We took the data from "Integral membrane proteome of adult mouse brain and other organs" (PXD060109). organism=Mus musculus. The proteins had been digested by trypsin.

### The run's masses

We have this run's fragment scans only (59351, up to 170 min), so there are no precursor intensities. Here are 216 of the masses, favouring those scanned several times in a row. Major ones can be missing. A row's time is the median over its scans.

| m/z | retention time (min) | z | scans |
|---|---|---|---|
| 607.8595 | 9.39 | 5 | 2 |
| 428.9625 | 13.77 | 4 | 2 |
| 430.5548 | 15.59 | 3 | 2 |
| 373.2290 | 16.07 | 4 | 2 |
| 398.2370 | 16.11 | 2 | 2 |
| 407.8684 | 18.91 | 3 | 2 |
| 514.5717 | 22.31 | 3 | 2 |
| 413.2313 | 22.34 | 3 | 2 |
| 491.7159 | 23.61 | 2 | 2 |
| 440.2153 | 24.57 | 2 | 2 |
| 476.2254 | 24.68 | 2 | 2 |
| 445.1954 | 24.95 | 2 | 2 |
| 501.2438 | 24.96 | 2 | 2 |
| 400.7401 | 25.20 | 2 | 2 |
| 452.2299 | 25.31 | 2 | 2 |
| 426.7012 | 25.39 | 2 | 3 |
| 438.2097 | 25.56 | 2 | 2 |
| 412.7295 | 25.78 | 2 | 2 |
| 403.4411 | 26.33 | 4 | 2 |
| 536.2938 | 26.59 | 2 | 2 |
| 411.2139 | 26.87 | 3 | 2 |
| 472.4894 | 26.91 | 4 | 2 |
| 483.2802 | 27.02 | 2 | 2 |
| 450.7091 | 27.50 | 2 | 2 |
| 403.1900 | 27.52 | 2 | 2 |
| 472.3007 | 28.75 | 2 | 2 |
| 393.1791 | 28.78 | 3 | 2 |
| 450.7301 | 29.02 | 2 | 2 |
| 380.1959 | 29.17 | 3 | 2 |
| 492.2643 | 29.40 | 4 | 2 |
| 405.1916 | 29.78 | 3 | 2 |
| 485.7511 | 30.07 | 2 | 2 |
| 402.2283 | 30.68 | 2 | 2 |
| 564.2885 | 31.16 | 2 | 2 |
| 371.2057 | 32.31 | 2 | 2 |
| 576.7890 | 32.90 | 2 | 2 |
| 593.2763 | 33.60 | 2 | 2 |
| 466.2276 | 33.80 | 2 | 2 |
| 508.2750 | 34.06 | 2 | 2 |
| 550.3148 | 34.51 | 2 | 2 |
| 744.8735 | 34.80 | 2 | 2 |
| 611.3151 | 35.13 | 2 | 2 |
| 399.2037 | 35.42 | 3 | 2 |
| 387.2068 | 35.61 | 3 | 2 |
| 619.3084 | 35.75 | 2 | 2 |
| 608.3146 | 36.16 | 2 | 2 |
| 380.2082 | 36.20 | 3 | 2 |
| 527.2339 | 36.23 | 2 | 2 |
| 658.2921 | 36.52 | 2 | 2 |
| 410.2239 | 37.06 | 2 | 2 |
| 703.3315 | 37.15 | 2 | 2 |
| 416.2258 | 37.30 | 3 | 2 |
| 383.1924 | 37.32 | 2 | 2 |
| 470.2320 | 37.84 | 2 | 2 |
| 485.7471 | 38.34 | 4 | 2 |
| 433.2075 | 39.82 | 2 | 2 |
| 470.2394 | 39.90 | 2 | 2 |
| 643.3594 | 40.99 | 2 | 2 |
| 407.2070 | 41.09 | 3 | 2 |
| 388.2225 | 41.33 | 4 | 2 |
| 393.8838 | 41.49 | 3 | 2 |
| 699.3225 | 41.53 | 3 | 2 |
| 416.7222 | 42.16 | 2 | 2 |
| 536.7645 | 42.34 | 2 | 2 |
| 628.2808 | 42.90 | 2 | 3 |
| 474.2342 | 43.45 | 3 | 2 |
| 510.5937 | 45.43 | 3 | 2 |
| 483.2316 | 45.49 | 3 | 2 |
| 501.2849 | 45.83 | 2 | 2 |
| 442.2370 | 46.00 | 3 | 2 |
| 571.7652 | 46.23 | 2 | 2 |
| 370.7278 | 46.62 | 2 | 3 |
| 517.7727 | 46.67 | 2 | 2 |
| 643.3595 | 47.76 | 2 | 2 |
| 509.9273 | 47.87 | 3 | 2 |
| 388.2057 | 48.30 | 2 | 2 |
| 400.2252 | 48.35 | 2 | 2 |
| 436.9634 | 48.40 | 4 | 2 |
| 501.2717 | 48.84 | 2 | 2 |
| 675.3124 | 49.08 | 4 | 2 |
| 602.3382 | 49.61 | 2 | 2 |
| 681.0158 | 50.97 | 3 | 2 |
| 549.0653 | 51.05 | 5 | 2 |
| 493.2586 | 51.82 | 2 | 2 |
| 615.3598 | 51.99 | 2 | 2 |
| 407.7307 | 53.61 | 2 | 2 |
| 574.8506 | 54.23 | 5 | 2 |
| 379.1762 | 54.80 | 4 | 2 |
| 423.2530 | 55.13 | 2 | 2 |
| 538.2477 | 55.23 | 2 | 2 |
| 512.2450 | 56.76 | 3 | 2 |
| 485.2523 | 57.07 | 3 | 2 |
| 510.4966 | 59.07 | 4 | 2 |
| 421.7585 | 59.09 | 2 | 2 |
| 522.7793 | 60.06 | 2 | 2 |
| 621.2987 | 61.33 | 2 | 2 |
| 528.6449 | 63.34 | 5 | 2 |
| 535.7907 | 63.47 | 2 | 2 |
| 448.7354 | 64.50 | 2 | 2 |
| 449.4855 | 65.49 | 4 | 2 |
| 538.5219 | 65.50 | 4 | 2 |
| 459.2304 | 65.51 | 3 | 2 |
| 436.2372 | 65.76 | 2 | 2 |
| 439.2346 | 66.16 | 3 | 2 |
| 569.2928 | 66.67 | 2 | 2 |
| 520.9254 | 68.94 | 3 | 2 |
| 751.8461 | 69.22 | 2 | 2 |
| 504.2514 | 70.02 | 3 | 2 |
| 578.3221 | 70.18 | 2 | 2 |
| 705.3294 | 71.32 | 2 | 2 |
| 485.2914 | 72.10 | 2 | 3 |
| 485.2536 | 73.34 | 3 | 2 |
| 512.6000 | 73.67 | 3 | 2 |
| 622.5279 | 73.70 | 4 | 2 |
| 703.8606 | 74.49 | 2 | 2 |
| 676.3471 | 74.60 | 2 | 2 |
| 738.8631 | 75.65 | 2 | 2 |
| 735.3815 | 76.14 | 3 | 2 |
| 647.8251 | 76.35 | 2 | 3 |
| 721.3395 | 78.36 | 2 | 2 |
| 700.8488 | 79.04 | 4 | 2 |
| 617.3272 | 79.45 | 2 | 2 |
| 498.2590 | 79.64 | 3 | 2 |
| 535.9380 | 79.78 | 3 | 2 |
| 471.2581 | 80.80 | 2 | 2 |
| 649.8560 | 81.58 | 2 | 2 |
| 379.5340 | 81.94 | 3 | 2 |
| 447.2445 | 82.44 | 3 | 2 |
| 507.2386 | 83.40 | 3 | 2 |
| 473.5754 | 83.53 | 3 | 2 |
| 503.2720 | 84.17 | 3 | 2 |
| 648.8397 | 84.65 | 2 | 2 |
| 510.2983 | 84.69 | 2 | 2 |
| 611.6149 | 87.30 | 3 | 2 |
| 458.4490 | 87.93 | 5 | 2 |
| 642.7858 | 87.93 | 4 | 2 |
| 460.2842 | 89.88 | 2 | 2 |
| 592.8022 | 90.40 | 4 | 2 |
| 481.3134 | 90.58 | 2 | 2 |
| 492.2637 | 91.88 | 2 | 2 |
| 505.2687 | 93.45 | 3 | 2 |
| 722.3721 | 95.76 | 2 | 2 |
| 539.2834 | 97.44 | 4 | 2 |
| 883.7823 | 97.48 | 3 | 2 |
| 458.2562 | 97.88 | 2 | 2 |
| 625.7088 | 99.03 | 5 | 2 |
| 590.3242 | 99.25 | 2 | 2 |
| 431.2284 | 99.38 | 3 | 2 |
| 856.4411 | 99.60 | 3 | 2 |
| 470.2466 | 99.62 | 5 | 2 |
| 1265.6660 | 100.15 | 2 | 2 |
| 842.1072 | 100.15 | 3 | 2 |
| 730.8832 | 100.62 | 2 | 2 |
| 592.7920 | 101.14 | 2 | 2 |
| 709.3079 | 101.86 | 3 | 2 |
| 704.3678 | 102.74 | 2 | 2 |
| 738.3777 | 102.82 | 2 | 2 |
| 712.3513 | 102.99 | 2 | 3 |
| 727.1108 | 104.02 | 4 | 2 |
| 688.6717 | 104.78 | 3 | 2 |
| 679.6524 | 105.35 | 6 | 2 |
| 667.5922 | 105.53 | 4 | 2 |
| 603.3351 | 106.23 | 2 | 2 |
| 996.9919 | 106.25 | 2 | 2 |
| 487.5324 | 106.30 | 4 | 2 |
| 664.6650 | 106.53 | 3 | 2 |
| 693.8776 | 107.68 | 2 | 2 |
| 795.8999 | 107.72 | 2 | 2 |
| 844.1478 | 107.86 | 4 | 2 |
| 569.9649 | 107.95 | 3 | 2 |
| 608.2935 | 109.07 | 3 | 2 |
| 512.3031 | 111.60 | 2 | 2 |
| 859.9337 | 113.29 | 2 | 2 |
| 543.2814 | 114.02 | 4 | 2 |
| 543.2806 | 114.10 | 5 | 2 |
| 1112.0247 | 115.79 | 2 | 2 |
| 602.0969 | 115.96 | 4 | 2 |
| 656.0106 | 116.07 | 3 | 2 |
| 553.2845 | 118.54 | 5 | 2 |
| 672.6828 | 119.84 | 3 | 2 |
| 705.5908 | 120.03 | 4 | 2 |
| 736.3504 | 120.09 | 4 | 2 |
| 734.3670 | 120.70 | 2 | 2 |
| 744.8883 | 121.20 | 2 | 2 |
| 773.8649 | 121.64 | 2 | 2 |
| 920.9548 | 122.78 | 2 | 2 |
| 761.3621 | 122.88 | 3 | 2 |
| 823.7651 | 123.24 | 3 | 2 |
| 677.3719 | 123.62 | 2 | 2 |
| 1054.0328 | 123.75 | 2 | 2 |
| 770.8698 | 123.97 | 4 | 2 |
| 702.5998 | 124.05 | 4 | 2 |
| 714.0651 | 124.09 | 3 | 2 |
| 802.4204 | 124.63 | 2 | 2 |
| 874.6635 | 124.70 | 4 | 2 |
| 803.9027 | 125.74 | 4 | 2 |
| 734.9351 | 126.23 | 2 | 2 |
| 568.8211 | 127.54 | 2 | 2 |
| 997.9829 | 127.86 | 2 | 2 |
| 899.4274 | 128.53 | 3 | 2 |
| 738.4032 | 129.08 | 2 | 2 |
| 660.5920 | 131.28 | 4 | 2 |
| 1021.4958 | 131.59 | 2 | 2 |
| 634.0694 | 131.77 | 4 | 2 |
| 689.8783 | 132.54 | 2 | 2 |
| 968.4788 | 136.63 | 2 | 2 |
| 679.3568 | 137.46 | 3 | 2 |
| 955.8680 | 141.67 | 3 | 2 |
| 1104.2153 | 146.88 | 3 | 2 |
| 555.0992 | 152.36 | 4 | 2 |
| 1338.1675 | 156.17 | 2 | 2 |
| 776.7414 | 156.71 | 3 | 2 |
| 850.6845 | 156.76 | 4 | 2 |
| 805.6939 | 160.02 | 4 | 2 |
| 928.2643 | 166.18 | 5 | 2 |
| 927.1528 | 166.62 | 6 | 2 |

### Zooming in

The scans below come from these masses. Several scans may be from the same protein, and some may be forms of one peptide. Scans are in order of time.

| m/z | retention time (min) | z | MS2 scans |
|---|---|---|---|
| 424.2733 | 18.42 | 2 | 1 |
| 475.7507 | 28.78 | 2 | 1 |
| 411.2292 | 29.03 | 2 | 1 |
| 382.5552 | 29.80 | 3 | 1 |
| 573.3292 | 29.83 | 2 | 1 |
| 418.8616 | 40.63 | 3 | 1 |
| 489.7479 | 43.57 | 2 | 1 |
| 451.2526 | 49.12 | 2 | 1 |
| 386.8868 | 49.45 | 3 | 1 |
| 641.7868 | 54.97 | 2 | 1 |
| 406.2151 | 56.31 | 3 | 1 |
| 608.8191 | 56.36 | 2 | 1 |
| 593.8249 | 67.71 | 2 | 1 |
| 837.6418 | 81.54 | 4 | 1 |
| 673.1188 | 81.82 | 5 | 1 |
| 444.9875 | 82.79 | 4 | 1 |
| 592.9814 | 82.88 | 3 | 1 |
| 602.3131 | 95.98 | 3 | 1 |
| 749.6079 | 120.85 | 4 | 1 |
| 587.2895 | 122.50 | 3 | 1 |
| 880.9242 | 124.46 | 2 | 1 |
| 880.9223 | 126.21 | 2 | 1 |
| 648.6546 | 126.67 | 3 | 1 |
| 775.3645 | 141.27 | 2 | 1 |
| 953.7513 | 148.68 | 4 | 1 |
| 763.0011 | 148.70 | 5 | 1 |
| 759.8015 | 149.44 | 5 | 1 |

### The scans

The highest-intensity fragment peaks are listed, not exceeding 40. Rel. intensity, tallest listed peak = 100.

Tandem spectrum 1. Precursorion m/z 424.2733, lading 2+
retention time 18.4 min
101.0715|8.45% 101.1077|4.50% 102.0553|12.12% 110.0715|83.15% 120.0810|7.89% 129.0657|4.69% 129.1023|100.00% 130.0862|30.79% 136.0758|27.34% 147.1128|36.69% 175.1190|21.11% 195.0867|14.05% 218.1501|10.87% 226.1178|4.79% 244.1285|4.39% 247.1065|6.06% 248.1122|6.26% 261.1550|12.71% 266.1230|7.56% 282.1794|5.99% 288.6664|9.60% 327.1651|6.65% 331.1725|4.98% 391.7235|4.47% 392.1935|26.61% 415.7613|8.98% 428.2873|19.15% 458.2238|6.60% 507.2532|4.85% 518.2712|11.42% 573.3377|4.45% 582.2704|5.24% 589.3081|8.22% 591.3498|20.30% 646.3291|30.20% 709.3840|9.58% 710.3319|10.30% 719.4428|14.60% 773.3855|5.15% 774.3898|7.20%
Best match: KKYPLAK
Assignment confidence: secure
Explained peaks: 129.1023 y1-H2O; 147.1128 y1; 130.0862 y1-NH3; 136.0758 imm Y; 591.3498 y5; 428.2873 y4; 719.4428 y6; 218.1501 y2; 415.7613 precursor-NH3^2; 282.1794 int. PLA; 101.1077 a1

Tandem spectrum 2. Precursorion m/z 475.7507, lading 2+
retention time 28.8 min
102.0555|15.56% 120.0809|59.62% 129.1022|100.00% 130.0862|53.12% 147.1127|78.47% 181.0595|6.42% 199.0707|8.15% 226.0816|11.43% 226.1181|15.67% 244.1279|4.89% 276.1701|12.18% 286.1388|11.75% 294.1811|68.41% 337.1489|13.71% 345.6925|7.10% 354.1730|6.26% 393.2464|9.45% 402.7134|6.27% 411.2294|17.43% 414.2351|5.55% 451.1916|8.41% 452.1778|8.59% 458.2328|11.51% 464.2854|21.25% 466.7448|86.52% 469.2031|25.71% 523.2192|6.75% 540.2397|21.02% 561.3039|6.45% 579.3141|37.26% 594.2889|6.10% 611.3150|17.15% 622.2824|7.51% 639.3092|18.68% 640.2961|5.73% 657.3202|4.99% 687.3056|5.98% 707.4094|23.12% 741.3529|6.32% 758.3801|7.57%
Best match: ENKDAVFK
Assignment confidence: secure
Explained peaks: 129.1022 y1-H2O; 466.7448 precursor-H2O^2; 147.1127 y1; 294.1811 y2; 120.0809 imm F; 130.0862 y1-NH3; 579.3141 y5; 469.2031 b4-H2O; 707.4094 y6; 464.2854 y4; 540.2397 b5-H2O; 639.3092 b6-H2O; 411.2294 y7^2; 102.0555 a1; 276.1701 y2-H2O; 286.1388 int. DAV; 226.0816 b2-H2O; 393.2464 y3; 345.6925 y6-NH3^2; 561.3039 y5-H2O; 402.7134 y7-NH3^2; 354.1730 b3-H2O; 640.2961 b6-NH3; 414.2351 int. KDAV; 657.3202 b6; 244.1279 int. KD

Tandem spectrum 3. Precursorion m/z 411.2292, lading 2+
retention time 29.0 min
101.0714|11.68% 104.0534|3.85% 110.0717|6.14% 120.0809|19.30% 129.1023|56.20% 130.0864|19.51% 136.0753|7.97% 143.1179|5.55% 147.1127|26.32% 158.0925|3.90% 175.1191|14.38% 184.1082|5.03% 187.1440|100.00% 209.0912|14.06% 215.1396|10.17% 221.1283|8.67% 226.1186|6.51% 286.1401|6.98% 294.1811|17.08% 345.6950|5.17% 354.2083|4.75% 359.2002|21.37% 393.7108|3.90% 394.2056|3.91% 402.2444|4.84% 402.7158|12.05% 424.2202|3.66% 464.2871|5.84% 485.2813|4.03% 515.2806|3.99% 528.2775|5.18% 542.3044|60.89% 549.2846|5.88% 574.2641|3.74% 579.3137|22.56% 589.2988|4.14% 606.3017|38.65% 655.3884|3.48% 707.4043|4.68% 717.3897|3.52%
Compared with scan 2, the neutral mass is about 129.04 Da lighter. Shared peaks include that scan's y1, y2, y4, y5 and y6. Moved by the same mass: scan 2's b6 to 528.2775 (b5 here).
Best match: NKDAVFK
Assignment confidence: secure
Explained peaks: 129.1023 y1-H2O; 147.1127 y1; 579.3137 y5; 130.0864 y1-NH3; 120.0809 imm F; 294.1811 y2; 402.7158 precursor-NH3^2; 286.1401 int. DAV; 226.1186 b2-NH3; 464.2871 y4; 528.2775 b5; 345.6950 y6-NH3^2; 354.2083 y6^2; 707.4043 y6

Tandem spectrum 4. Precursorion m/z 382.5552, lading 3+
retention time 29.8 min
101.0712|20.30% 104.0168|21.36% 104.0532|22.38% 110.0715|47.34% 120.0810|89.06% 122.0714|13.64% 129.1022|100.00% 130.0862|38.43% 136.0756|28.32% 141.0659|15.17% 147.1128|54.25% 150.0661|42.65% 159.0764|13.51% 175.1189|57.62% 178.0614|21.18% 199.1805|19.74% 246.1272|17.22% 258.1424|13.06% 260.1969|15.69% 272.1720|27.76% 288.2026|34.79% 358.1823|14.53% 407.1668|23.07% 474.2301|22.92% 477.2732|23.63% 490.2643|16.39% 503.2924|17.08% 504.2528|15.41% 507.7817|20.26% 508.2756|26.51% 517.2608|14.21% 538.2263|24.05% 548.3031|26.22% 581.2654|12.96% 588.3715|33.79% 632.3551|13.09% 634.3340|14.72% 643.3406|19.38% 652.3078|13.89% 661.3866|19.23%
Best match: LQDKLATTQK
Assignment confidence: probable
Explained peaks: 129.1022 y1-H2O; 147.1128 y1; 130.0862 y1-NH3; 508.2756 y9-NH3^2; 548.3031 y5; 477.2732 y4; 101.0712 imm Q; 507.7817 y9-H2O^2; 661.3866 y6; 258.1424 y2-NH3

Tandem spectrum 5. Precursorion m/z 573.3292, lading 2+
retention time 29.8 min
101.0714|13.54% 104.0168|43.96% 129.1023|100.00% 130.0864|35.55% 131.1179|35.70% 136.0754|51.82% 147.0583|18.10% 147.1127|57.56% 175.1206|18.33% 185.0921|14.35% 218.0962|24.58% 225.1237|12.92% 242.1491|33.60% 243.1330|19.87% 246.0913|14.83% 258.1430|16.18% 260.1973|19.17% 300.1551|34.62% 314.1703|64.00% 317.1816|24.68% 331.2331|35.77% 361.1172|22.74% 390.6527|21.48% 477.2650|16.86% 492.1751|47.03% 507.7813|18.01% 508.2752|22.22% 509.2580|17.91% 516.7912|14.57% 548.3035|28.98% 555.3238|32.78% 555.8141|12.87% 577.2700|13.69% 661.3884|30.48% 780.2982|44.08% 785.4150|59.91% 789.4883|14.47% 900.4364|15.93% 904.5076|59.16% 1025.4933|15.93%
The same neutral mass as scan 4, in a different charge state and at about the same time. Recurring here: scan 4's y1, y4, y5 and y6.
Best match: LQDKLATTQK
Assignment confidence: secure
Explained peaks: 129.1023 y1-H2O; 904.5076 y8; 147.1127 y1; 130.0864 y1-NH3; 242.1491 b2; 661.3884 y6; 548.3035 y5; 508.2752 y9-NH3^2; 507.7813 y9-H2O^2; 477.2650 y4; 258.1430 y2-NH3; 516.7912 y9^2; 789.4883 y7; 101.0714 imm Q; 225.1237 b2-NH3

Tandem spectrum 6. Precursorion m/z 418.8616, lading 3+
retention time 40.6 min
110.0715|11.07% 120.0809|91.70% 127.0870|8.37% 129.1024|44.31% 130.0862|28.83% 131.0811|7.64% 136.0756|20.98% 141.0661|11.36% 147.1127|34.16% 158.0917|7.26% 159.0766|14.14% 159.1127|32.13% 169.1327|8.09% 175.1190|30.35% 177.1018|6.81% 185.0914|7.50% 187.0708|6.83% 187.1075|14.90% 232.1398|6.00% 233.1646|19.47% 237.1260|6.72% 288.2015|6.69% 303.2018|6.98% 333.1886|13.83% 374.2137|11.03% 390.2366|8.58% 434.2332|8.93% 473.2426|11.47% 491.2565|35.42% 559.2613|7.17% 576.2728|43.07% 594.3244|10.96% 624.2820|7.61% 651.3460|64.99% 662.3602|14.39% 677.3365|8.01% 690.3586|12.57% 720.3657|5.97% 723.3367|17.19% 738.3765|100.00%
Best match: ADNSATGFGTGTR
Assignment confidence: probable
Explained peaks: 120.0809 imm F; 491.2565 y5; 175.1190 y1; 159.0766 a2; 333.1886 y3; 473.2426 y5-H2O; 434.2332 y4; 677.3365 y7-H2O; 158.0917 y1-NH3; 187.0708 b2; 237.1260 y5-H2O^2

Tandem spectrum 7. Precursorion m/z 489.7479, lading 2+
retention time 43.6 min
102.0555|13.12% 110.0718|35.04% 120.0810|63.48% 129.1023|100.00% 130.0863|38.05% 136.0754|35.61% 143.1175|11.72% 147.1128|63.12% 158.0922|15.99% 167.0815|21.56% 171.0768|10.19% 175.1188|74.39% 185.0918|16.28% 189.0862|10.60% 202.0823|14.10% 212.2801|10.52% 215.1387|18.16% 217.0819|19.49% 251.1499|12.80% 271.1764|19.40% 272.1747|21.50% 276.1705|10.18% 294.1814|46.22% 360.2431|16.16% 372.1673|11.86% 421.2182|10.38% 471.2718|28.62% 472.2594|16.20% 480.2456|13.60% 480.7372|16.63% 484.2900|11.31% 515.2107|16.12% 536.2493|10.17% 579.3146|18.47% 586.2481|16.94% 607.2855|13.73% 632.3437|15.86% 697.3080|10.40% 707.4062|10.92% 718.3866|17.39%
Relative to scan 2, the neutral mass is about 27.99 Da heavier. Shared peaks include that scan's y1, y2, y5 and y6.
Best match: (fo)-ENKDAVFK
Assignment confidence: favoured
Explained peaks: 129.1023 y1-H2O; 120.0810 imm F; 147.1128 y1; 294.1814 y2; 130.0863 y1-NH3; 579.3146 y5; 586.2481 b5; 515.2107 b4; 102.0555 imm E; 707.4062 y6; 276.1705 y2-H2O

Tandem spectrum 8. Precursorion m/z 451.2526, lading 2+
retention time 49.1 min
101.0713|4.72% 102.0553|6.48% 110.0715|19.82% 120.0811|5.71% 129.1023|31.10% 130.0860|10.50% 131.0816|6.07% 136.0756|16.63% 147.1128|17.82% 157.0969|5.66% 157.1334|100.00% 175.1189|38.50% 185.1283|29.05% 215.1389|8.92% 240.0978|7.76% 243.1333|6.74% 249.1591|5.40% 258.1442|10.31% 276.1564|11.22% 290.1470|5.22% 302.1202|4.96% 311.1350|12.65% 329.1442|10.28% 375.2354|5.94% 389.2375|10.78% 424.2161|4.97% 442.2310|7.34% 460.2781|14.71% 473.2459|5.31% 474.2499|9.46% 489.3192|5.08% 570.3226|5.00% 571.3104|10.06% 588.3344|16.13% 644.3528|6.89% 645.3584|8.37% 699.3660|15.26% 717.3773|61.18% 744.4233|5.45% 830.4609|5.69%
Best match: ALEQALEK
Assignment confidence: secure
Explained peaks: 157.1334 a2; 717.3773 y6; 129.1023 y1-H2O; 185.1283 b2; 147.1128 y1; 588.3344 y5; 699.3660 y6-H2O; 460.2781 y4; 311.1350 int. EQA-H2O; 276.1564 y2; 389.2375 y3; 130.0860 y1-NH3; 258.1442 y2-H2O; 329.1442 int. EQA; 571.3104 y5-NH3; 215.1389 int. LE-CO; 442.2310 b4; 243.1333 int. LE; 102.0553 imm E; 830.4609 y7; 570.3226 y5-H2O; 424.2161 b4-H2O; 101.0713 imm Q

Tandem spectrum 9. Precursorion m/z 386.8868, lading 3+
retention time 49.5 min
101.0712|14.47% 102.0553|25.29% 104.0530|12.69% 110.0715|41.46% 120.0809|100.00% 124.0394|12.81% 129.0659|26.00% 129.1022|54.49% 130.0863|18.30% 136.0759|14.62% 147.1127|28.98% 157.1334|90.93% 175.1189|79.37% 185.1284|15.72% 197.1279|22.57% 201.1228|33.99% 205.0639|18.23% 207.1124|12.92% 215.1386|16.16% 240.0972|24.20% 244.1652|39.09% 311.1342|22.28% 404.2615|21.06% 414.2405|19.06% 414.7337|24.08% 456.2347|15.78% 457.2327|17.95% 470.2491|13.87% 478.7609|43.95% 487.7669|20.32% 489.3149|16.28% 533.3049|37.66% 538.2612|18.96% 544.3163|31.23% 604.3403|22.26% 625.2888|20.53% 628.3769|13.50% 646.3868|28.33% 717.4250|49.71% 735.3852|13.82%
Compared with scan 8, this peptide measures about 257.15 Da heavier. Recurring here: that scan's b2. Shifted by that mass: that scan's y1 to 404.2615 (y3 here), y2 to 533.3049 (y4 here), y3 to 646.3868 (y5 here), y4 to 717.4250 (y6 here).
Best match: ALEQALEKTR
Assignment confidence: secure
Explained peaks: 157.1334 a2; 175.1189 y1; 717.4250 y6; 478.7609 y8-H2O^2; 533.3049 y4; 646.3868 y5; 102.0553 imm E; 414.7337 y7-NH3^2; 404.2615 y3; 487.7669 y8^2; 414.2405 y7-H2O^2; 185.1284 b2; 101.0712 imm Q; 628.3769 y5-H2O

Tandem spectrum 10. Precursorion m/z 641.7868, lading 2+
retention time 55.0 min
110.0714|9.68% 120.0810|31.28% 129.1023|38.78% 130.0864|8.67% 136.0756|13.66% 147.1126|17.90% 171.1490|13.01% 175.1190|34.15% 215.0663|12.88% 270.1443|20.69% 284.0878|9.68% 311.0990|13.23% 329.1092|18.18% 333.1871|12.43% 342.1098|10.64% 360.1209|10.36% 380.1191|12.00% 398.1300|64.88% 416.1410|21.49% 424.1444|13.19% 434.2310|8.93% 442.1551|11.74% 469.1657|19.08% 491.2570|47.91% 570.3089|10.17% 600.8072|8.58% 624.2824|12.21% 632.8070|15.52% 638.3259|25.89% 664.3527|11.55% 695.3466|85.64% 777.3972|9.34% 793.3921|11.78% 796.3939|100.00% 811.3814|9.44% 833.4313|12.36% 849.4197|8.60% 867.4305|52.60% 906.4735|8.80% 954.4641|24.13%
Compared with scan 6, the neutral mass is about 28.00 Da heavier. The peaks in common include that scan's y1, y3, y4 and y5. Moved by the same mass: scan 6's b2 to 215.0663.
Best match: (fo)-ADNSATGFGTGTR
Assignment confidence: probable
Explained peaks: 796.3939 y8; 695.3466 y7; 398.1300 b4-H2O; 867.4305 y9; 491.2570 y5; 175.1190 y1; 120.0810 imm F; 638.3259 y6; 954.4641 y10; 416.1410 b4; 469.1657 b5-H2O; 329.1092 b3; 311.0990 b3-H2O; 215.0663 b2; 333.1871 y3; 434.2310 y4; 849.4197 y9-H2O

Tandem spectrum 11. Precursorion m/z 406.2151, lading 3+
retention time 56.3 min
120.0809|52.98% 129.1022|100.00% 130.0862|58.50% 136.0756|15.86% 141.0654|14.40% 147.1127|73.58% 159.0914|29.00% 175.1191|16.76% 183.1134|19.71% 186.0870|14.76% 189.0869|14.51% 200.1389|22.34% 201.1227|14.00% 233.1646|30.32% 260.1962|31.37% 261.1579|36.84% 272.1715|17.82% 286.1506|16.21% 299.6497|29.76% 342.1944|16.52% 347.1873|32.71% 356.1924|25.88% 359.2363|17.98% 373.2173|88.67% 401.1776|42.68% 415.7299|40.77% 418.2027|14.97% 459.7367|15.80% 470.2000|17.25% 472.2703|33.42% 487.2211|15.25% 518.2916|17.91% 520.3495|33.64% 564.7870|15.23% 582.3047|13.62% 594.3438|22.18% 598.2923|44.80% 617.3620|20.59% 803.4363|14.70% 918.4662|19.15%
Best match: ANIDWVKENK
Assignment confidence: secure
Explained peaks: 129.1022 y1-H2O; 147.1127 y1; 130.0862 y1-NH3; 261.1579 y2; 159.0914 imm W; 617.3620 y5; 918.4662 y7; 518.2916 y4; 459.7367 y7^2; 564.7870 y9-NH3^2; 186.0870 b2; 803.4363 y6

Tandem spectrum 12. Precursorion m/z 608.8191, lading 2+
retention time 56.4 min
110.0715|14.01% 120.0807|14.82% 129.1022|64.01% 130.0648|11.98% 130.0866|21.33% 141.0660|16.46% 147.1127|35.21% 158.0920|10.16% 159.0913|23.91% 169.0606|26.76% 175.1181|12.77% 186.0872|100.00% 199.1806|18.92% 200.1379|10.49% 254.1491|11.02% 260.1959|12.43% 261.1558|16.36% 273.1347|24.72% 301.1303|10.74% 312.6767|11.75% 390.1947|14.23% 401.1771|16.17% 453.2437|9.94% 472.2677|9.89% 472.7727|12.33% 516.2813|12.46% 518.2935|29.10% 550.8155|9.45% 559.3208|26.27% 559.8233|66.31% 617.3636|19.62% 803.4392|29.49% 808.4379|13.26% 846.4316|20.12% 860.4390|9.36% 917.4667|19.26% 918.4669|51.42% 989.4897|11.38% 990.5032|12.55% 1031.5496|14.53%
The same neutral mass as scan 11, at another charge and at about the same time. Shared peaks include scan 11's b2, y1, y2, y4, y5, y6 and y7.
Best match: ANIDWVKENK
Assignment confidence: secure
Explained peaks: 186.0872 b2; 129.1022 y1-H2O; 918.4669 y7; 147.1127 y1; 803.4392 y6; 518.2935 y4; 169.0606 b2-NH3; 159.0913 imm W; 130.0866 y1-NH3; 617.3636 y5; 261.1558 y2; 1031.5496 y8; 390.1947 y3; 516.2813 y8^2; 158.0920 a2

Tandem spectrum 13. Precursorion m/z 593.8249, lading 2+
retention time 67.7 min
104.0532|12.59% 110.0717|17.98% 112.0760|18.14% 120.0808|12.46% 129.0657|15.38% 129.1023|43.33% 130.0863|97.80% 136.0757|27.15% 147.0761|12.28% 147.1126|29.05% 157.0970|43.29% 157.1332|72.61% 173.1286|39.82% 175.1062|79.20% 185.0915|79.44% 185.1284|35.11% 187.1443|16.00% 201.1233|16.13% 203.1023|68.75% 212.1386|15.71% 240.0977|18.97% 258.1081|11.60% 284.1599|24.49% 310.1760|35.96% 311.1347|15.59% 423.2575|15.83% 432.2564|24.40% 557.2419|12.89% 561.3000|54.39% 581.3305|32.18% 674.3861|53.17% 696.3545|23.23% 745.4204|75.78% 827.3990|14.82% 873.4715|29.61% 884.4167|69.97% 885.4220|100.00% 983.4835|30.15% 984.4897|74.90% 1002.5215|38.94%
Compared with scan 9, this peptide measures about 28.00 Da heavier. Recurring here: that scan's b2. Moved by the same mass: scan 9's y3 to 432.2564, y4 to 561.3000, y5 to 674.3861, y6 to 745.4204.
Best match: ALEQALEK(fo)TR
Assignment confidence: favoured
Competing matches: ALEQALEKT(fo)R - outside chance
Too few site-determining ions to place the modification firmly.
Explained peaks (best match): 745.4204 y6; 157.1332 a2; 561.3000 y4; 674.3861 y5; 1002.5215 y8; 185.1284 b2; 873.4715 y7; 432.2564 y3

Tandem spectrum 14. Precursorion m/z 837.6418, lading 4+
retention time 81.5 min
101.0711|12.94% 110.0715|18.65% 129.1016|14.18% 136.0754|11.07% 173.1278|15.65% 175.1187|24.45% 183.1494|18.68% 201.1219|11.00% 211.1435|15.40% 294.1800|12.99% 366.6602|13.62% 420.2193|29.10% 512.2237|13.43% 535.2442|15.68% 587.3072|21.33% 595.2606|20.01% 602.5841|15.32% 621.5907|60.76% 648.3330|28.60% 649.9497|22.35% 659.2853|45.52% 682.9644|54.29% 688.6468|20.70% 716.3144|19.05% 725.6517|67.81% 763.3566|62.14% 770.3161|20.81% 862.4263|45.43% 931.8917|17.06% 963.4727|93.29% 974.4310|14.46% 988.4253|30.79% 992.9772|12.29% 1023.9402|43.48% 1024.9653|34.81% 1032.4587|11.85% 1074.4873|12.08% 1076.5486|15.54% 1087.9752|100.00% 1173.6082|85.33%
Best match: RGDEHHYQC(cam)QVEHEGLAQPLTVDLDSSAR
Assignment confidence: secure
Explained peaks: 1087.9752 b18^2; 963.4727 y9; 1173.6082 y11; 725.6517 b18^3; 763.3566 y7; 621.5907 b15^3; 682.9644 b17^3; 659.2853 b16^3; 862.4263 y8; 1023.9402 b17^2; 988.4253 b16^2; 420.2193 y4; 648.3330 y6; 175.1187 y1; 587.3072 y11^2; 770.3161 b12^2; 595.2606 b5; 183.1494 int. PL-CO; 110.0715 imm H; 931.8917 b15^2; 535.2442 y5; 173.1278 int. TV-CO; 1076.5486 y10; 211.1435 int. PL; 602.5841 b14^3; 366.6602 b6^2; 512.2237 b8^2; 101.0711 imm Q; 136.0754 imm Y; 201.1219 int. TV

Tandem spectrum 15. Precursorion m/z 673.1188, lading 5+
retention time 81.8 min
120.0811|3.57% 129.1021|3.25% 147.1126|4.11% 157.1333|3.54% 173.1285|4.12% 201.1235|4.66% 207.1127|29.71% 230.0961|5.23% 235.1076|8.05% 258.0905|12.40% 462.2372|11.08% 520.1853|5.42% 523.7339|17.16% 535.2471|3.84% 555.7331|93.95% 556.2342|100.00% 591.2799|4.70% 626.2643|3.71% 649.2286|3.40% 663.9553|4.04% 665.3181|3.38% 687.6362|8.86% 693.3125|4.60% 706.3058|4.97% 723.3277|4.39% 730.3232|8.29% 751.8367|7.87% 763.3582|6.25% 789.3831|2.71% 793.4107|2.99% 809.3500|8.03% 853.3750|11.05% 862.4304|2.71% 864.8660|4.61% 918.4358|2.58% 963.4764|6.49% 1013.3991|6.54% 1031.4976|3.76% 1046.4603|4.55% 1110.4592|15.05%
Best match: RGD(me)EHHYQC(cam)QVEHEGLAQPLTVDLDSSAR
Assignment confidence: outside chance
Competing matches: R(me)GDEHHYQC(cam)QVEHEGLAQPLTVDLDSSAR - outside chance; RGDE(me)HHYQC(cam)QVEHEGLAQPLTVDLDSSAR - outside chance; RGDEHHYQC(cam)QVEHE(me)GLAQPLTVDLDSSAR - outside chance
Too few site-determining ions to place the modification firmly.
Explained peaks (best match): 687.6362 b17^3; 730.3232 b18^3; 963.4764 y9; 763.3582 y7; 663.9553 b16^3; 535.2471 y5; 626.2643 b15^3; 862.4304 y8; 918.4358 y24^3

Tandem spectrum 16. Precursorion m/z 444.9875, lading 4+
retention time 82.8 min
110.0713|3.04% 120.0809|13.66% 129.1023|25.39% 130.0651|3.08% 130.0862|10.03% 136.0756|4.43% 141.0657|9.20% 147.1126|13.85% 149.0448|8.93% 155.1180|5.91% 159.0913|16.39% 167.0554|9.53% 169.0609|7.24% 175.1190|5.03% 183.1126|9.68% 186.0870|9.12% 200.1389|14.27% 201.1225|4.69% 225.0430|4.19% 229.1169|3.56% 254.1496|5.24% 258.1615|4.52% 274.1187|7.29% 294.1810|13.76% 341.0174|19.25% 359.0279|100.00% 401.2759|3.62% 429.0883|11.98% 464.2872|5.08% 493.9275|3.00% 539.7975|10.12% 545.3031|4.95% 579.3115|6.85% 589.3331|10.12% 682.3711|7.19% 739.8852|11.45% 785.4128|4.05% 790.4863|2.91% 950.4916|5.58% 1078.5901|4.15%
Relative to scan 12, this peptide measures about 560.30 Da heavier. Recurring here: scan 12's b2 and y1. Moved by the same mass: scan 12's y3 to 950.4916 (y8 here), y4 to 1078.5901 (y9 here).
Best match: ANIDWVKENKDAVFK
Assignment confidence: secure
Explained peaks: 129.1023 y1-H2O; 159.0913 imm W; 147.1126 y1; 294.1810 y2; 120.0809 imm F; 739.8852 y12^2; 539.7975 y9^2; 589.3331 y10^2; 130.0862 y1-NH3; 186.0870 b2; 169.0609 b2-NH3; 682.3711 y11^2; 579.3115 y5; 950.4916 y8; 464.2872 y4; 1078.5901 y9

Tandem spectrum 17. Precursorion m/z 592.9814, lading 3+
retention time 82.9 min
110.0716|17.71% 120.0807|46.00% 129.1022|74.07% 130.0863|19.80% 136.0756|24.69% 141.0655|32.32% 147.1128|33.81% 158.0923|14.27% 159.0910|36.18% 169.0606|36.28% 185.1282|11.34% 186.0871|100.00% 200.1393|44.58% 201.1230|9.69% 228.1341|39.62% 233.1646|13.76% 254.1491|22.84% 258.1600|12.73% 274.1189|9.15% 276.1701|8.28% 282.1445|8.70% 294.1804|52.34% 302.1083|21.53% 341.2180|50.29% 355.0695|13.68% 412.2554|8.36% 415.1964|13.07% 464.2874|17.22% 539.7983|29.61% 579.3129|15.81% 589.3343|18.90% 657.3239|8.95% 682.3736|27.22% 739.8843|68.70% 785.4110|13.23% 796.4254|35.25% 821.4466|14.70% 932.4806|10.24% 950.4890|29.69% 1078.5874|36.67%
Same neutral mass as scan 16, at another charge and at about the same time. The peaks in common include scan 16's y4, y5, y8, y9, y9^2, y10^2, y11^2 and y12^2.
Best match: ANIDWVKENKDAVFK
Assignment confidence: secure
Explained peaks: 186.0871 b2; 129.1022 y1-H2O; 739.8843 y12^2; 294.1804 y2; 120.0807 imm F; 200.1393 int. NI-CO; 228.1341 int. NI; 1078.5874 y9; 169.0606 b2-NH3; 159.0910 imm W; 796.4254 y13^2; 147.1128 y1; 950.4890 y8; 539.7983 y9^2; 682.3736 y11^2; 130.0863 y1-NH3; 589.3343 y10^2; 464.2874 y4; 579.3129 y5; 821.4466 y7; 158.0923 a2; 415.1964 int. IDW; 932.4806 y8-H2O; 657.3239 b11^2; 282.1445 b3-NH3; 276.1701 y2-H2O

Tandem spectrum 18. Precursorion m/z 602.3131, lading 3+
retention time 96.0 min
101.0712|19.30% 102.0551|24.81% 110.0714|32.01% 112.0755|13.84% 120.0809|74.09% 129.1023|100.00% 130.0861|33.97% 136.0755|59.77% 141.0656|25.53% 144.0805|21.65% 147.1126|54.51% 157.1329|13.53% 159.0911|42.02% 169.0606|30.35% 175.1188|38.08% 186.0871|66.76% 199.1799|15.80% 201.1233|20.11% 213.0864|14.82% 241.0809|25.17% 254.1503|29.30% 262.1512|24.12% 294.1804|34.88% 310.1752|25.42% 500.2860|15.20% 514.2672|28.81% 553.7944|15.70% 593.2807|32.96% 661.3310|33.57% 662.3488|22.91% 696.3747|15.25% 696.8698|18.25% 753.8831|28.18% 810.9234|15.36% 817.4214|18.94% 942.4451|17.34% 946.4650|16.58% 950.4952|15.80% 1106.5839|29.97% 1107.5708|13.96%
Compared with scan 17, this peptide measures about 28.00 Da heavier. Recurring here: scan 17's b2, y1, y2 and y8. Shifted by that mass, divided by the ion's charge: that scan's y9 to 1106.5839, y9^2 to 553.7944, y11^2 to 696.3747, y12^2 to 753.8831.
Best match: ANIDWVK(fo)ENKDAVFK
Assignment confidence: probable
Explained peaks: 129.1023 y1-H2O; 120.0809 imm F; 186.0871 b2; 147.1126 y1; 159.0911 imm W; 294.1804 y2; 130.0861 y1-NH3; 169.0606 b2-NH3; 1106.5839 y9; 514.2672 int. IDWV; 753.8831 y12^2; 102.0551 imm E; 696.8698 y11^2 isotope; 950.4952 y8; 553.7944 y9^2; 696.3747 y11^2

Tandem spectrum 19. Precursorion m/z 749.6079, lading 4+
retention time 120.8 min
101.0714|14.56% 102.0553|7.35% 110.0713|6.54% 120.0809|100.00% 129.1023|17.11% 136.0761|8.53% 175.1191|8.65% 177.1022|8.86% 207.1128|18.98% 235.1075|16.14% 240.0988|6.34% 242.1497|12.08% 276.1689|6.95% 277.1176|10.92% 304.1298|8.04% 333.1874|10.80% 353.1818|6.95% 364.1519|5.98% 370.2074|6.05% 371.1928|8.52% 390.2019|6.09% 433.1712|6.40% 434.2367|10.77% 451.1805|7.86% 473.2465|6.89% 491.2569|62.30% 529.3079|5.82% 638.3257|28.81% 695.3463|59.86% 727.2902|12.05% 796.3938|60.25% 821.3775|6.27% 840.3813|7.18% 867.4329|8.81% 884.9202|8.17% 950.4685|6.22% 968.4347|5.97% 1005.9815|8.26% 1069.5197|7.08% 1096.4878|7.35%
Relative to scan 6, the neutral mass is about 1740.84 Da heavier. Recurring here: scan 6's y1, y3, y4 and y5.
Best match: FSSEFELQQLEQFKADNSATGFGTGTR
Assignment confidence: secure
Explained peaks: 120.0809 imm F; 491.2569 y5; 796.3938 y8; 695.3463 y7; 638.3257 y6; 207.1128 a2; 235.1075 b2; 101.0714 imm Q; 242.1497 int. LQ; 727.2902 b6; 277.1176 int. EF; 333.1874 y3; 434.2367 y4; 867.4329 y9; 175.1191 y1; 371.1928 int. ELQ; 1005.9815 y19-NH3^2; 884.9202 y17-H2O^2; 304.1298 b3-H2O; 451.1805 b4; 102.0553 imm E; 1096.4878 b9; 840.3813 b7; 1069.5197 y20-H2O^2; 276.1689 y2; 353.1818 int. ELQ-H2O; 473.2465 y5-H2O; 433.1712 b4-H2O; 950.4685 y18^2; 390.2019 int. FEL; 370.2074 int. LQQ; 364.1519 int. SEF; 968.4347 b8

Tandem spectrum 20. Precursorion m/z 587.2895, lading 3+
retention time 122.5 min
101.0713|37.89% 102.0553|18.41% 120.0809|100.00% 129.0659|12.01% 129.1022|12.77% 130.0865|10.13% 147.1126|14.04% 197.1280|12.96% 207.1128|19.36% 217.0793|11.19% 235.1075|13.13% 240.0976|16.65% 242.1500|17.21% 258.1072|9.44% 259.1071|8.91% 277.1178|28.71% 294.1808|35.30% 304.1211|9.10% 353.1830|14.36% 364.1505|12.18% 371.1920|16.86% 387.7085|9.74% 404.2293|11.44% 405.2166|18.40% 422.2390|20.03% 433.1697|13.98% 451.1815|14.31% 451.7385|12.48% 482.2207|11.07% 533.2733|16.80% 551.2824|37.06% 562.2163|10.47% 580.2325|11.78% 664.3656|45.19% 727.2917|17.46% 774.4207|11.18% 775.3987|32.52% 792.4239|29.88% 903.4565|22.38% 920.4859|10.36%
Relative to scan 19, this peptide measures about 1235.56 Da lighter. Recurring here: that scan's b2, b4 and b6.
Best match: FSSEFELQQLEQFK
Assignment confidence: secure
Explained peaks: 120.0809 imm F; 664.3656 y5; 101.0713 imm Q; 551.2824 y4; 294.1808 y2; 775.3987 y6-NH3; 792.4239 y6; 277.1178 int. EF; 903.4565 y7-NH3; 422.2390 y3; 207.1128 a2; 102.0553 imm E; 405.2166 y3-NH3; 727.2917 b6; 242.1500 int. LQ; 371.1920 int. ELQ; 533.2733 y4-H2O; 240.0976 int. EQ-H2O; 353.1830 int. ELQ-H2O; 451.1815 b4; 147.1126 y1; 433.1697 b4-H2O; 235.1075 b2; 129.1022 y1-H2O; 451.7385 y7-H2O^2; 364.1505 int. SEF; 404.2293 y3-H2O; 217.0793 int. SE; 774.4207 y6-H2O; 920.4859 y7; 130.0865 y1-NH3; 387.7085 y6-H2O^2; 258.1072 int. EQ; 259.1071 int. EF-H2O

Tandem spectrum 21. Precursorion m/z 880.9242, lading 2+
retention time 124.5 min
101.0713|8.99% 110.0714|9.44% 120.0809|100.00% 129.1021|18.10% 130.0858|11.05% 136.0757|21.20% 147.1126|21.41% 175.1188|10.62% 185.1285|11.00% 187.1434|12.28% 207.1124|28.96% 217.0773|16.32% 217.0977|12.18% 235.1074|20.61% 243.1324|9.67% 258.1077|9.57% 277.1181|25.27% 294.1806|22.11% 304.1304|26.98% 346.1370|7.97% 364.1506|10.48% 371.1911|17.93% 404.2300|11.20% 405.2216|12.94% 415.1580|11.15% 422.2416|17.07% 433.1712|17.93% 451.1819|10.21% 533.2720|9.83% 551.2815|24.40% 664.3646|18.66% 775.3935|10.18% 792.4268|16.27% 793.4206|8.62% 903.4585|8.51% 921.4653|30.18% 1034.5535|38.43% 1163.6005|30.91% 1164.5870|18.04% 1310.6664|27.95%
Compared with scan 20, the neutral mass is about 0.99 Da heavier. Recurring here: scan 20's b2, b4, y1, y2, y3, y4, y5 and y6. Moved by the same mass: that scan's y7 to 921.4653.
Best match: FSSEFELQ(deam)QLEQFK
Assignment confidence: probable
Competing matches: FSSEFELQQ(deam)LEQFK - outside chance
Too few site-determining ions to place the modification firmly.
Explained peaks (best match): 120.0809 imm F; 1034.5535 y8; 1163.6005 y9; 921.4653 y7; 207.1124 a2; 1310.6664 y10; 304.1304 b3-H2O; 277.1181 int. EF; 551.2815 y4; 294.1806 y2; 147.1126 y1; 235.1074 b2; 664.3646 y5; 129.1021 y1-H2O; 371.1911 int. LQ(deam)Q; 433.1712 b4-H2O; 422.2416 y3; 792.4268 y6; 217.0977 b2-H2O; 404.2300 y3-H2O; 130.0858 y1-NH3; 364.1506 int. SEF; 451.1819 b4; 775.3935 y6-NH3; 533.2720 y4-H2O; 243.1324 int. EL; 258.1077 int. Q(deam)Q; 101.0713 imm Q; 903.4585 y7-H2O; 346.1370 int. SEF-H2O

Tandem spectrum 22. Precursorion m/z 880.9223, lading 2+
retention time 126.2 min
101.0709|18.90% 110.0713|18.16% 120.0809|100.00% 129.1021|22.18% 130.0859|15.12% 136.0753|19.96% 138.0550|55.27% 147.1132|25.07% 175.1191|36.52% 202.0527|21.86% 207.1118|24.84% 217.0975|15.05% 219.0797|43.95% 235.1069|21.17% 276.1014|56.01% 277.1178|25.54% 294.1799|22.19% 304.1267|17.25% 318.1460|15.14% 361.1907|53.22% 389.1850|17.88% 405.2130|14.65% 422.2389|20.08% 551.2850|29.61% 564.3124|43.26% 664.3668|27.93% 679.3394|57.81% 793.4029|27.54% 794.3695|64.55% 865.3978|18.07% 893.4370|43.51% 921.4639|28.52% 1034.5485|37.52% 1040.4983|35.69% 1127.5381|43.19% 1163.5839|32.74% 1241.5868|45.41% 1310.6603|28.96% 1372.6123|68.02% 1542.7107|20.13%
Same precursor as scan 21, but 2 min later. A modification may sit on another residue here, which would move the fragments between the two sites. The peaks in common include scan 21's y2, y3, y4, y5, y7, y8, y9 and y10.
Best match: FSSEFELQQ(deam)LEQFK
Assignment confidence: probable
Competing matches: FSSEFELQ(deam)QLEQFK - outside chance
Too few site-determining ions to place the modification firmly.
Explained peaks (best match): 120.0809 imm F; 1034.5485 y8; 1163.5839 y9; 551.2850 y4; 1310.6603 y10; 921.4639 y7; 664.3668 y5; 793.4029 y6; 147.1132 y1; 207.1118 a2; 294.1799 y2; 129.1021 y1-H2O; 235.1069 b2; 422.2389 y3; 101.0709 imm Q; 304.1267 b3-H2O; 130.0859 y1-NH3; 217.0975 b2-H2O; 405.2130 y3-NH3

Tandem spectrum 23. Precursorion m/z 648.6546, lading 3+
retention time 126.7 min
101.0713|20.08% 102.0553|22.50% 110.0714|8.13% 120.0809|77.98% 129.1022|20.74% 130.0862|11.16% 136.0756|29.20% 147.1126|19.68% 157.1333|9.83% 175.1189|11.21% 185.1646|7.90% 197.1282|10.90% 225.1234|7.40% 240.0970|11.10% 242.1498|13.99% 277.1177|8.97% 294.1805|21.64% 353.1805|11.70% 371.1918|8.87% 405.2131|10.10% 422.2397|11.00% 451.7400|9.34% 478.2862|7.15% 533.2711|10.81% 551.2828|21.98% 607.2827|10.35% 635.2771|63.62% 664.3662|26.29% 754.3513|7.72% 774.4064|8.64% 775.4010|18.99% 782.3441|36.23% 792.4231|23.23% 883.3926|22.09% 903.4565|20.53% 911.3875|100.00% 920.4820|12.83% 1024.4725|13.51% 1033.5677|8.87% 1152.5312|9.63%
Best match: (fo)-RFSSEFELQQLEQFK
Assignment confidence: uncertain
Competing matches: RFS(fo)SEFELQQLEQFK - outside chance; RFSS(fo)EFELQQLEQFK - outside chance
Too few site-determining ions to place the modification firmly.
Explained peaks (best match): 911.3875 b7; 120.0809 imm F; 635.2771 b5; 782.3441 b6; 664.3662 y5; 792.4231 y6; 102.0553 imm E; 883.3926 a7; 551.2828 y4; 294.1805 y2; 129.1022 y1-H2O; 903.4565 y7-NH3; 101.0713 imm Q; 147.1126 y1; 775.4010 y6-NH3; 242.1498 int. LQ; 1024.4725 b8; 920.4820 y7; 353.1805 int. ELQ-H2O; 130.0862 y1-NH3; 422.2397 y3; 533.2711 y4-H2O; 607.2827 a5; 405.2131 y3-NH3; 1152.5312 b9; 451.7400 y7-H2O^2; 277.1177 int. EF; 1033.5677 y8; 371.1918 int. ELQ; 774.4064 y6-H2O; 754.3513 a6

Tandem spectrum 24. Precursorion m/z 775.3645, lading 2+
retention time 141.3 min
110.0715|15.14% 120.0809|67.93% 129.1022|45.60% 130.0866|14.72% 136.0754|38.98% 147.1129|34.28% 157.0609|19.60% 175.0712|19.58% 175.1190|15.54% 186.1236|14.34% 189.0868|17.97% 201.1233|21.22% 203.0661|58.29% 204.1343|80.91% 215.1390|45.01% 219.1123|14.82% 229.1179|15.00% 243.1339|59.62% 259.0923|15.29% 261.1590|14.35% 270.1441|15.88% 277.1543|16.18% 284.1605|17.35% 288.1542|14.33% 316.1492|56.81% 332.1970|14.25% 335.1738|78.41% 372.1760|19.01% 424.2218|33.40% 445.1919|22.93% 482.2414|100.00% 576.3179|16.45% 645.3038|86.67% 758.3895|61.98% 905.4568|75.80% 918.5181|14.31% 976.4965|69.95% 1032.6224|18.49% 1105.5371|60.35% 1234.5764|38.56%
Best match: SDLEEAFLYFMGK
Assignment confidence: secure
Explained peaks: 482.2414 y4; 645.3038 y5; 204.1343 y2; 335.1738 y3; 905.4568 y7; 976.4965 y8; 120.0809 imm F; 758.3895 y6; 1105.5371 y9; 243.1339 int. LE; 203.0661 b2; 316.1492 b3; 129.1022 y1-H2O; 215.1390 int. LE-CO; 136.0754 imm Y; 1234.5764 y10; 147.1129 y1; 424.2218 int. FLY; 445.1919 b4; 201.1233 int. DL-CO; 175.0712 a2; 372.1760 int. LEE; 277.1543 int. LY; 259.0923 int. EE; 229.1179 int. DL; 219.1123 int. AF; 130.0866 y1-NH3; 261.1590 int. FL; 186.1236 y2-H2O; 288.1542 a3; 332.1970 int. AFL

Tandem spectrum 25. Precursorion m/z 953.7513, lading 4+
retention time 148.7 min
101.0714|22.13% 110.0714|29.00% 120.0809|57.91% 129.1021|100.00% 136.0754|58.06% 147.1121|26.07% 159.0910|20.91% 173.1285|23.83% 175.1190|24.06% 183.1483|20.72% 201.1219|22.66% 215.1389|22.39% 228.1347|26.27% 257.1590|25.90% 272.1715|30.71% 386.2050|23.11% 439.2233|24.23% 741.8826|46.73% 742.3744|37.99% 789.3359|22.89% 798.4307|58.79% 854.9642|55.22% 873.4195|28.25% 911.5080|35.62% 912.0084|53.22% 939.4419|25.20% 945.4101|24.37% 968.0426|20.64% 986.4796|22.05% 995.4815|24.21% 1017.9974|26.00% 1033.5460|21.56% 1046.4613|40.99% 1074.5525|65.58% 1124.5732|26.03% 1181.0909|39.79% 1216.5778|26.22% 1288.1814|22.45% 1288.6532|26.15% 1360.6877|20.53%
Best match: KVVGIEEHTVGFGELLLLMSLTLDGLTGVSQDHM(ox)R isolated at M+1
Assignment confidence: probable
Competing matches: KVVGIEEHTVGFGELLLLMSLTLDGLTGVSQDH(ox)MR isolated at M+1 - outside chance
Too few site-determining ions to place the modification firmly.
Explained peaks (best match): 798.4307 b15^2; 120.0809 imm F; 854.9642 b16^2; 912.0084 b17^2 isotope; 741.8826 b14^2; 1046.4613 y9; 911.5080 b17^2; 110.0714 imm H; 873.4195 y16^2; 1216.5778 y11; 945.4101 y8; 995.4815 y18^2; 175.1190 y1; 789.3359 y6; 101.0714 imm Q; 986.4796 y18-H2O^2; 968.0426 b18^2

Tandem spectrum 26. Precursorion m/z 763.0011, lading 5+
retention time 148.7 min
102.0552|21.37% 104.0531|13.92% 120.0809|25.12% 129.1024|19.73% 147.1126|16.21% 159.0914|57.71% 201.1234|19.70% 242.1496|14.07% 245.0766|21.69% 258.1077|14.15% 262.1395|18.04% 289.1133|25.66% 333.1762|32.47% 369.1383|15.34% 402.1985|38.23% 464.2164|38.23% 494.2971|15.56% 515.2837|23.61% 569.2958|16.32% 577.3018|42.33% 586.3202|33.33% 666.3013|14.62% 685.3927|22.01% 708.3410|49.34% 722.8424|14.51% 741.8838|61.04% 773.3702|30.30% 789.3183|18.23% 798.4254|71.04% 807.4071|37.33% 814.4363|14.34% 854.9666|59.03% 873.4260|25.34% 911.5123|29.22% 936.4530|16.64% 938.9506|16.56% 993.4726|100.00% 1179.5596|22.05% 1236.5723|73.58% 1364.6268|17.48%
Best match: KVVGIEEHTVGFGELLLLMSLTLDGLTGVSQDHM(ox)R
Assignment confidence: probable
Explained peaks: 798.4254 b15^2; 741.8838 b14^2; 854.9666 b16^2; 464.2164 y8-H2O^2; 773.3702 y14^2; 911.5123 b17^2; 873.4260 y16^2; 120.0809 imm F; 102.0552 imm E; 789.3183 y6; 938.9506 y17^2; 666.3013 y12^2; 722.8424 y13^2; 104.0531 imm M
Apparently also in the isolation window: SSNLLAVETASLEEQLQGWGEVMLMADK [z=4] - 147.1126 y1; 262.1395 y2; 289.1133 b3; 333.1762 y3; 402.1985 b4; 515.2837 b5; 577.3018 y5; 586.3202 b6; 685.3927 b7; 708.3410 y6; 807.4071 y7; 814.4363 b8; 936.4530 y8; 993.4726 y9; 1179.5596 y10; 1236.5723 y11; 1364.6268 y12

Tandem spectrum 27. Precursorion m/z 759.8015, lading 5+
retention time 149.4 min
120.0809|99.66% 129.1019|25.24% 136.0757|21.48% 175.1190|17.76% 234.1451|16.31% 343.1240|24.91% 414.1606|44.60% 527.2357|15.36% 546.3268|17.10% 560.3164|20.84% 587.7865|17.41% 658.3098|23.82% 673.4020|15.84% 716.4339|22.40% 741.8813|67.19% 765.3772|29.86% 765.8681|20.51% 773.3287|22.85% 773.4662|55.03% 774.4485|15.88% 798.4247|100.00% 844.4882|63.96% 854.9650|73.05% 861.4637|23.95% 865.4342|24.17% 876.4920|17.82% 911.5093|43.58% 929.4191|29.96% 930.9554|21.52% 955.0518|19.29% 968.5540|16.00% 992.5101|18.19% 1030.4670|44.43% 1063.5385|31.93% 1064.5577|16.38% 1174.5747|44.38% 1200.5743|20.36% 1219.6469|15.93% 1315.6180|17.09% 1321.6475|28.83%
Compared with scan 26, this peptide measures about 16.00 Da lighter. The peaks in common include scan 26's b14^2, b15^2, b16^2 and b17^2. Moved by the same mass, divided by the ion's charge: that scan's y6 to 773.3287, y12^2 to 658.3098, y14^2 to 765.3772, y16^2 to 865.4342, y17^2 to 930.9554.
Best match: KVVGIEEHTVGFGELLLLMSLTLDGLTGVSQDHMR
Assignment confidence: probable
Explained peaks: 798.4247 b15^2; 120.0809 imm F; 854.9650 b16^2; 741.8813 b14^2; 1030.4670 y9; 911.5093 b17^2; 929.4191 y8; 765.3772 y14^2; 865.4342 y16^2; 658.3098 y12^2; 773.3287 y6; 930.9554 y17^2; 1200.5743 y11; 175.1190 y1; 1315.6180 y12

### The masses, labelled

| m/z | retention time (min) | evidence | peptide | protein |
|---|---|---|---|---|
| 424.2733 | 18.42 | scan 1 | KKYPLAK | Slc35b1 |
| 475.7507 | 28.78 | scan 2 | ENKDAVFK | Anpep |
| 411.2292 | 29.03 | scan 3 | NKDAVFK | Anpep |
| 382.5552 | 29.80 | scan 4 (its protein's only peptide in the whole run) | LQDKLATTQK | Mtln (rests on one peptide) |
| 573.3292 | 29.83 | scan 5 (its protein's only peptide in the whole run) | LQDKLATTQK | Mtln (rests on one peptide) |
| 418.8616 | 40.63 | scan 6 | ADNSATGFGTGTR | Anpep |
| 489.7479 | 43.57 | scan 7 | (fo)-ENKDAVFK (uncertain) | Anpep, if the peptide is right |
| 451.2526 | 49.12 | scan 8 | ALEQALEK | Anpep |
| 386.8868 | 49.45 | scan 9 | ALEQALEKTR | Anpep |
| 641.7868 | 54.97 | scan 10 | (fo)-ADNSATGFGTGTR | Anpep |
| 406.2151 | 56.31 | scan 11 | ANIDWVKENK | Anpep |
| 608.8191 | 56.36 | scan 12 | ANIDWVKENK | Anpep |
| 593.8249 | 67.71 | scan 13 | ALEQALEK(fo)TR (site uncertain) | Anpep |
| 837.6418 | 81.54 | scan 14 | RGDEHHYQC(cam)QVEHEGLAQPLTVDLDSSAR | Fcgrt |
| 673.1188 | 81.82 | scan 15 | RGD(me)EHHYQC(cam)QVEHEGLAQPLTVDLDSSAR (only a guess) | Fcgrt, if the peptide is right |
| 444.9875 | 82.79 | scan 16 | ANIDWVKENKDAVFK | Anpep |
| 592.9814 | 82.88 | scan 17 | ANIDWVKENKDAVFK | Anpep |
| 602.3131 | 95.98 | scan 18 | ANIDWVK(fo)ENKDAVFK | Anpep |
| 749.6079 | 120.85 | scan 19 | FSSEFELQQLEQFKADNSATGFGTGTR | Anpep |
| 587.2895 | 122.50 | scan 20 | FSSEFELQQLEQFK | Anpep |
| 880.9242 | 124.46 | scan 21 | FSSEFELQ(deam)QLEQFK (site uncertain) | Anpep |
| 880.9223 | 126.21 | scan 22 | FSSEFELQQ(deam)LEQFK (site uncertain) | Anpep |
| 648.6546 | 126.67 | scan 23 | (fo)-RFSSEFELQQLEQFK (site uncertain) | Anpep |
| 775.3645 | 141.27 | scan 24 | SDLEEAFLYFMGK | Adpgk |
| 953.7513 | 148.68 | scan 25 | KVVGIEEHTVGFGELLLLMSLTLDGLTGVSQDHM(ox)R isolated at M+1 (site uncertain) | Slc35b1 |
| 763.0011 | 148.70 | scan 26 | KVVGIEEHTVGFGELLLLMSLTLDGLTGVSQDHM(ox)R | Slc35b1 |
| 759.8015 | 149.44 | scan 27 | KVVGIEEHTVGFGELLLLMSLTLDGLTGVSQDHMR | Slc35b1 |

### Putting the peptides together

- Scans 1, 25, 26 and 27: 2 peptides of Solute carrier family 35 member B1 (Slc35b1, P97858). These scans cover residues 134-140 and 160-194 of its 322 residues.
- Scans 2, 3, 6, 8, 9, 10, 11, 12, 13, 16, 17, 18, 19, 20, 21, 22 and 23: 10 peptides of Aminopeptidase N (Anpep, P97449). These scans cover residues 907-959 of its 966 residues. Scan 7 may belong here too.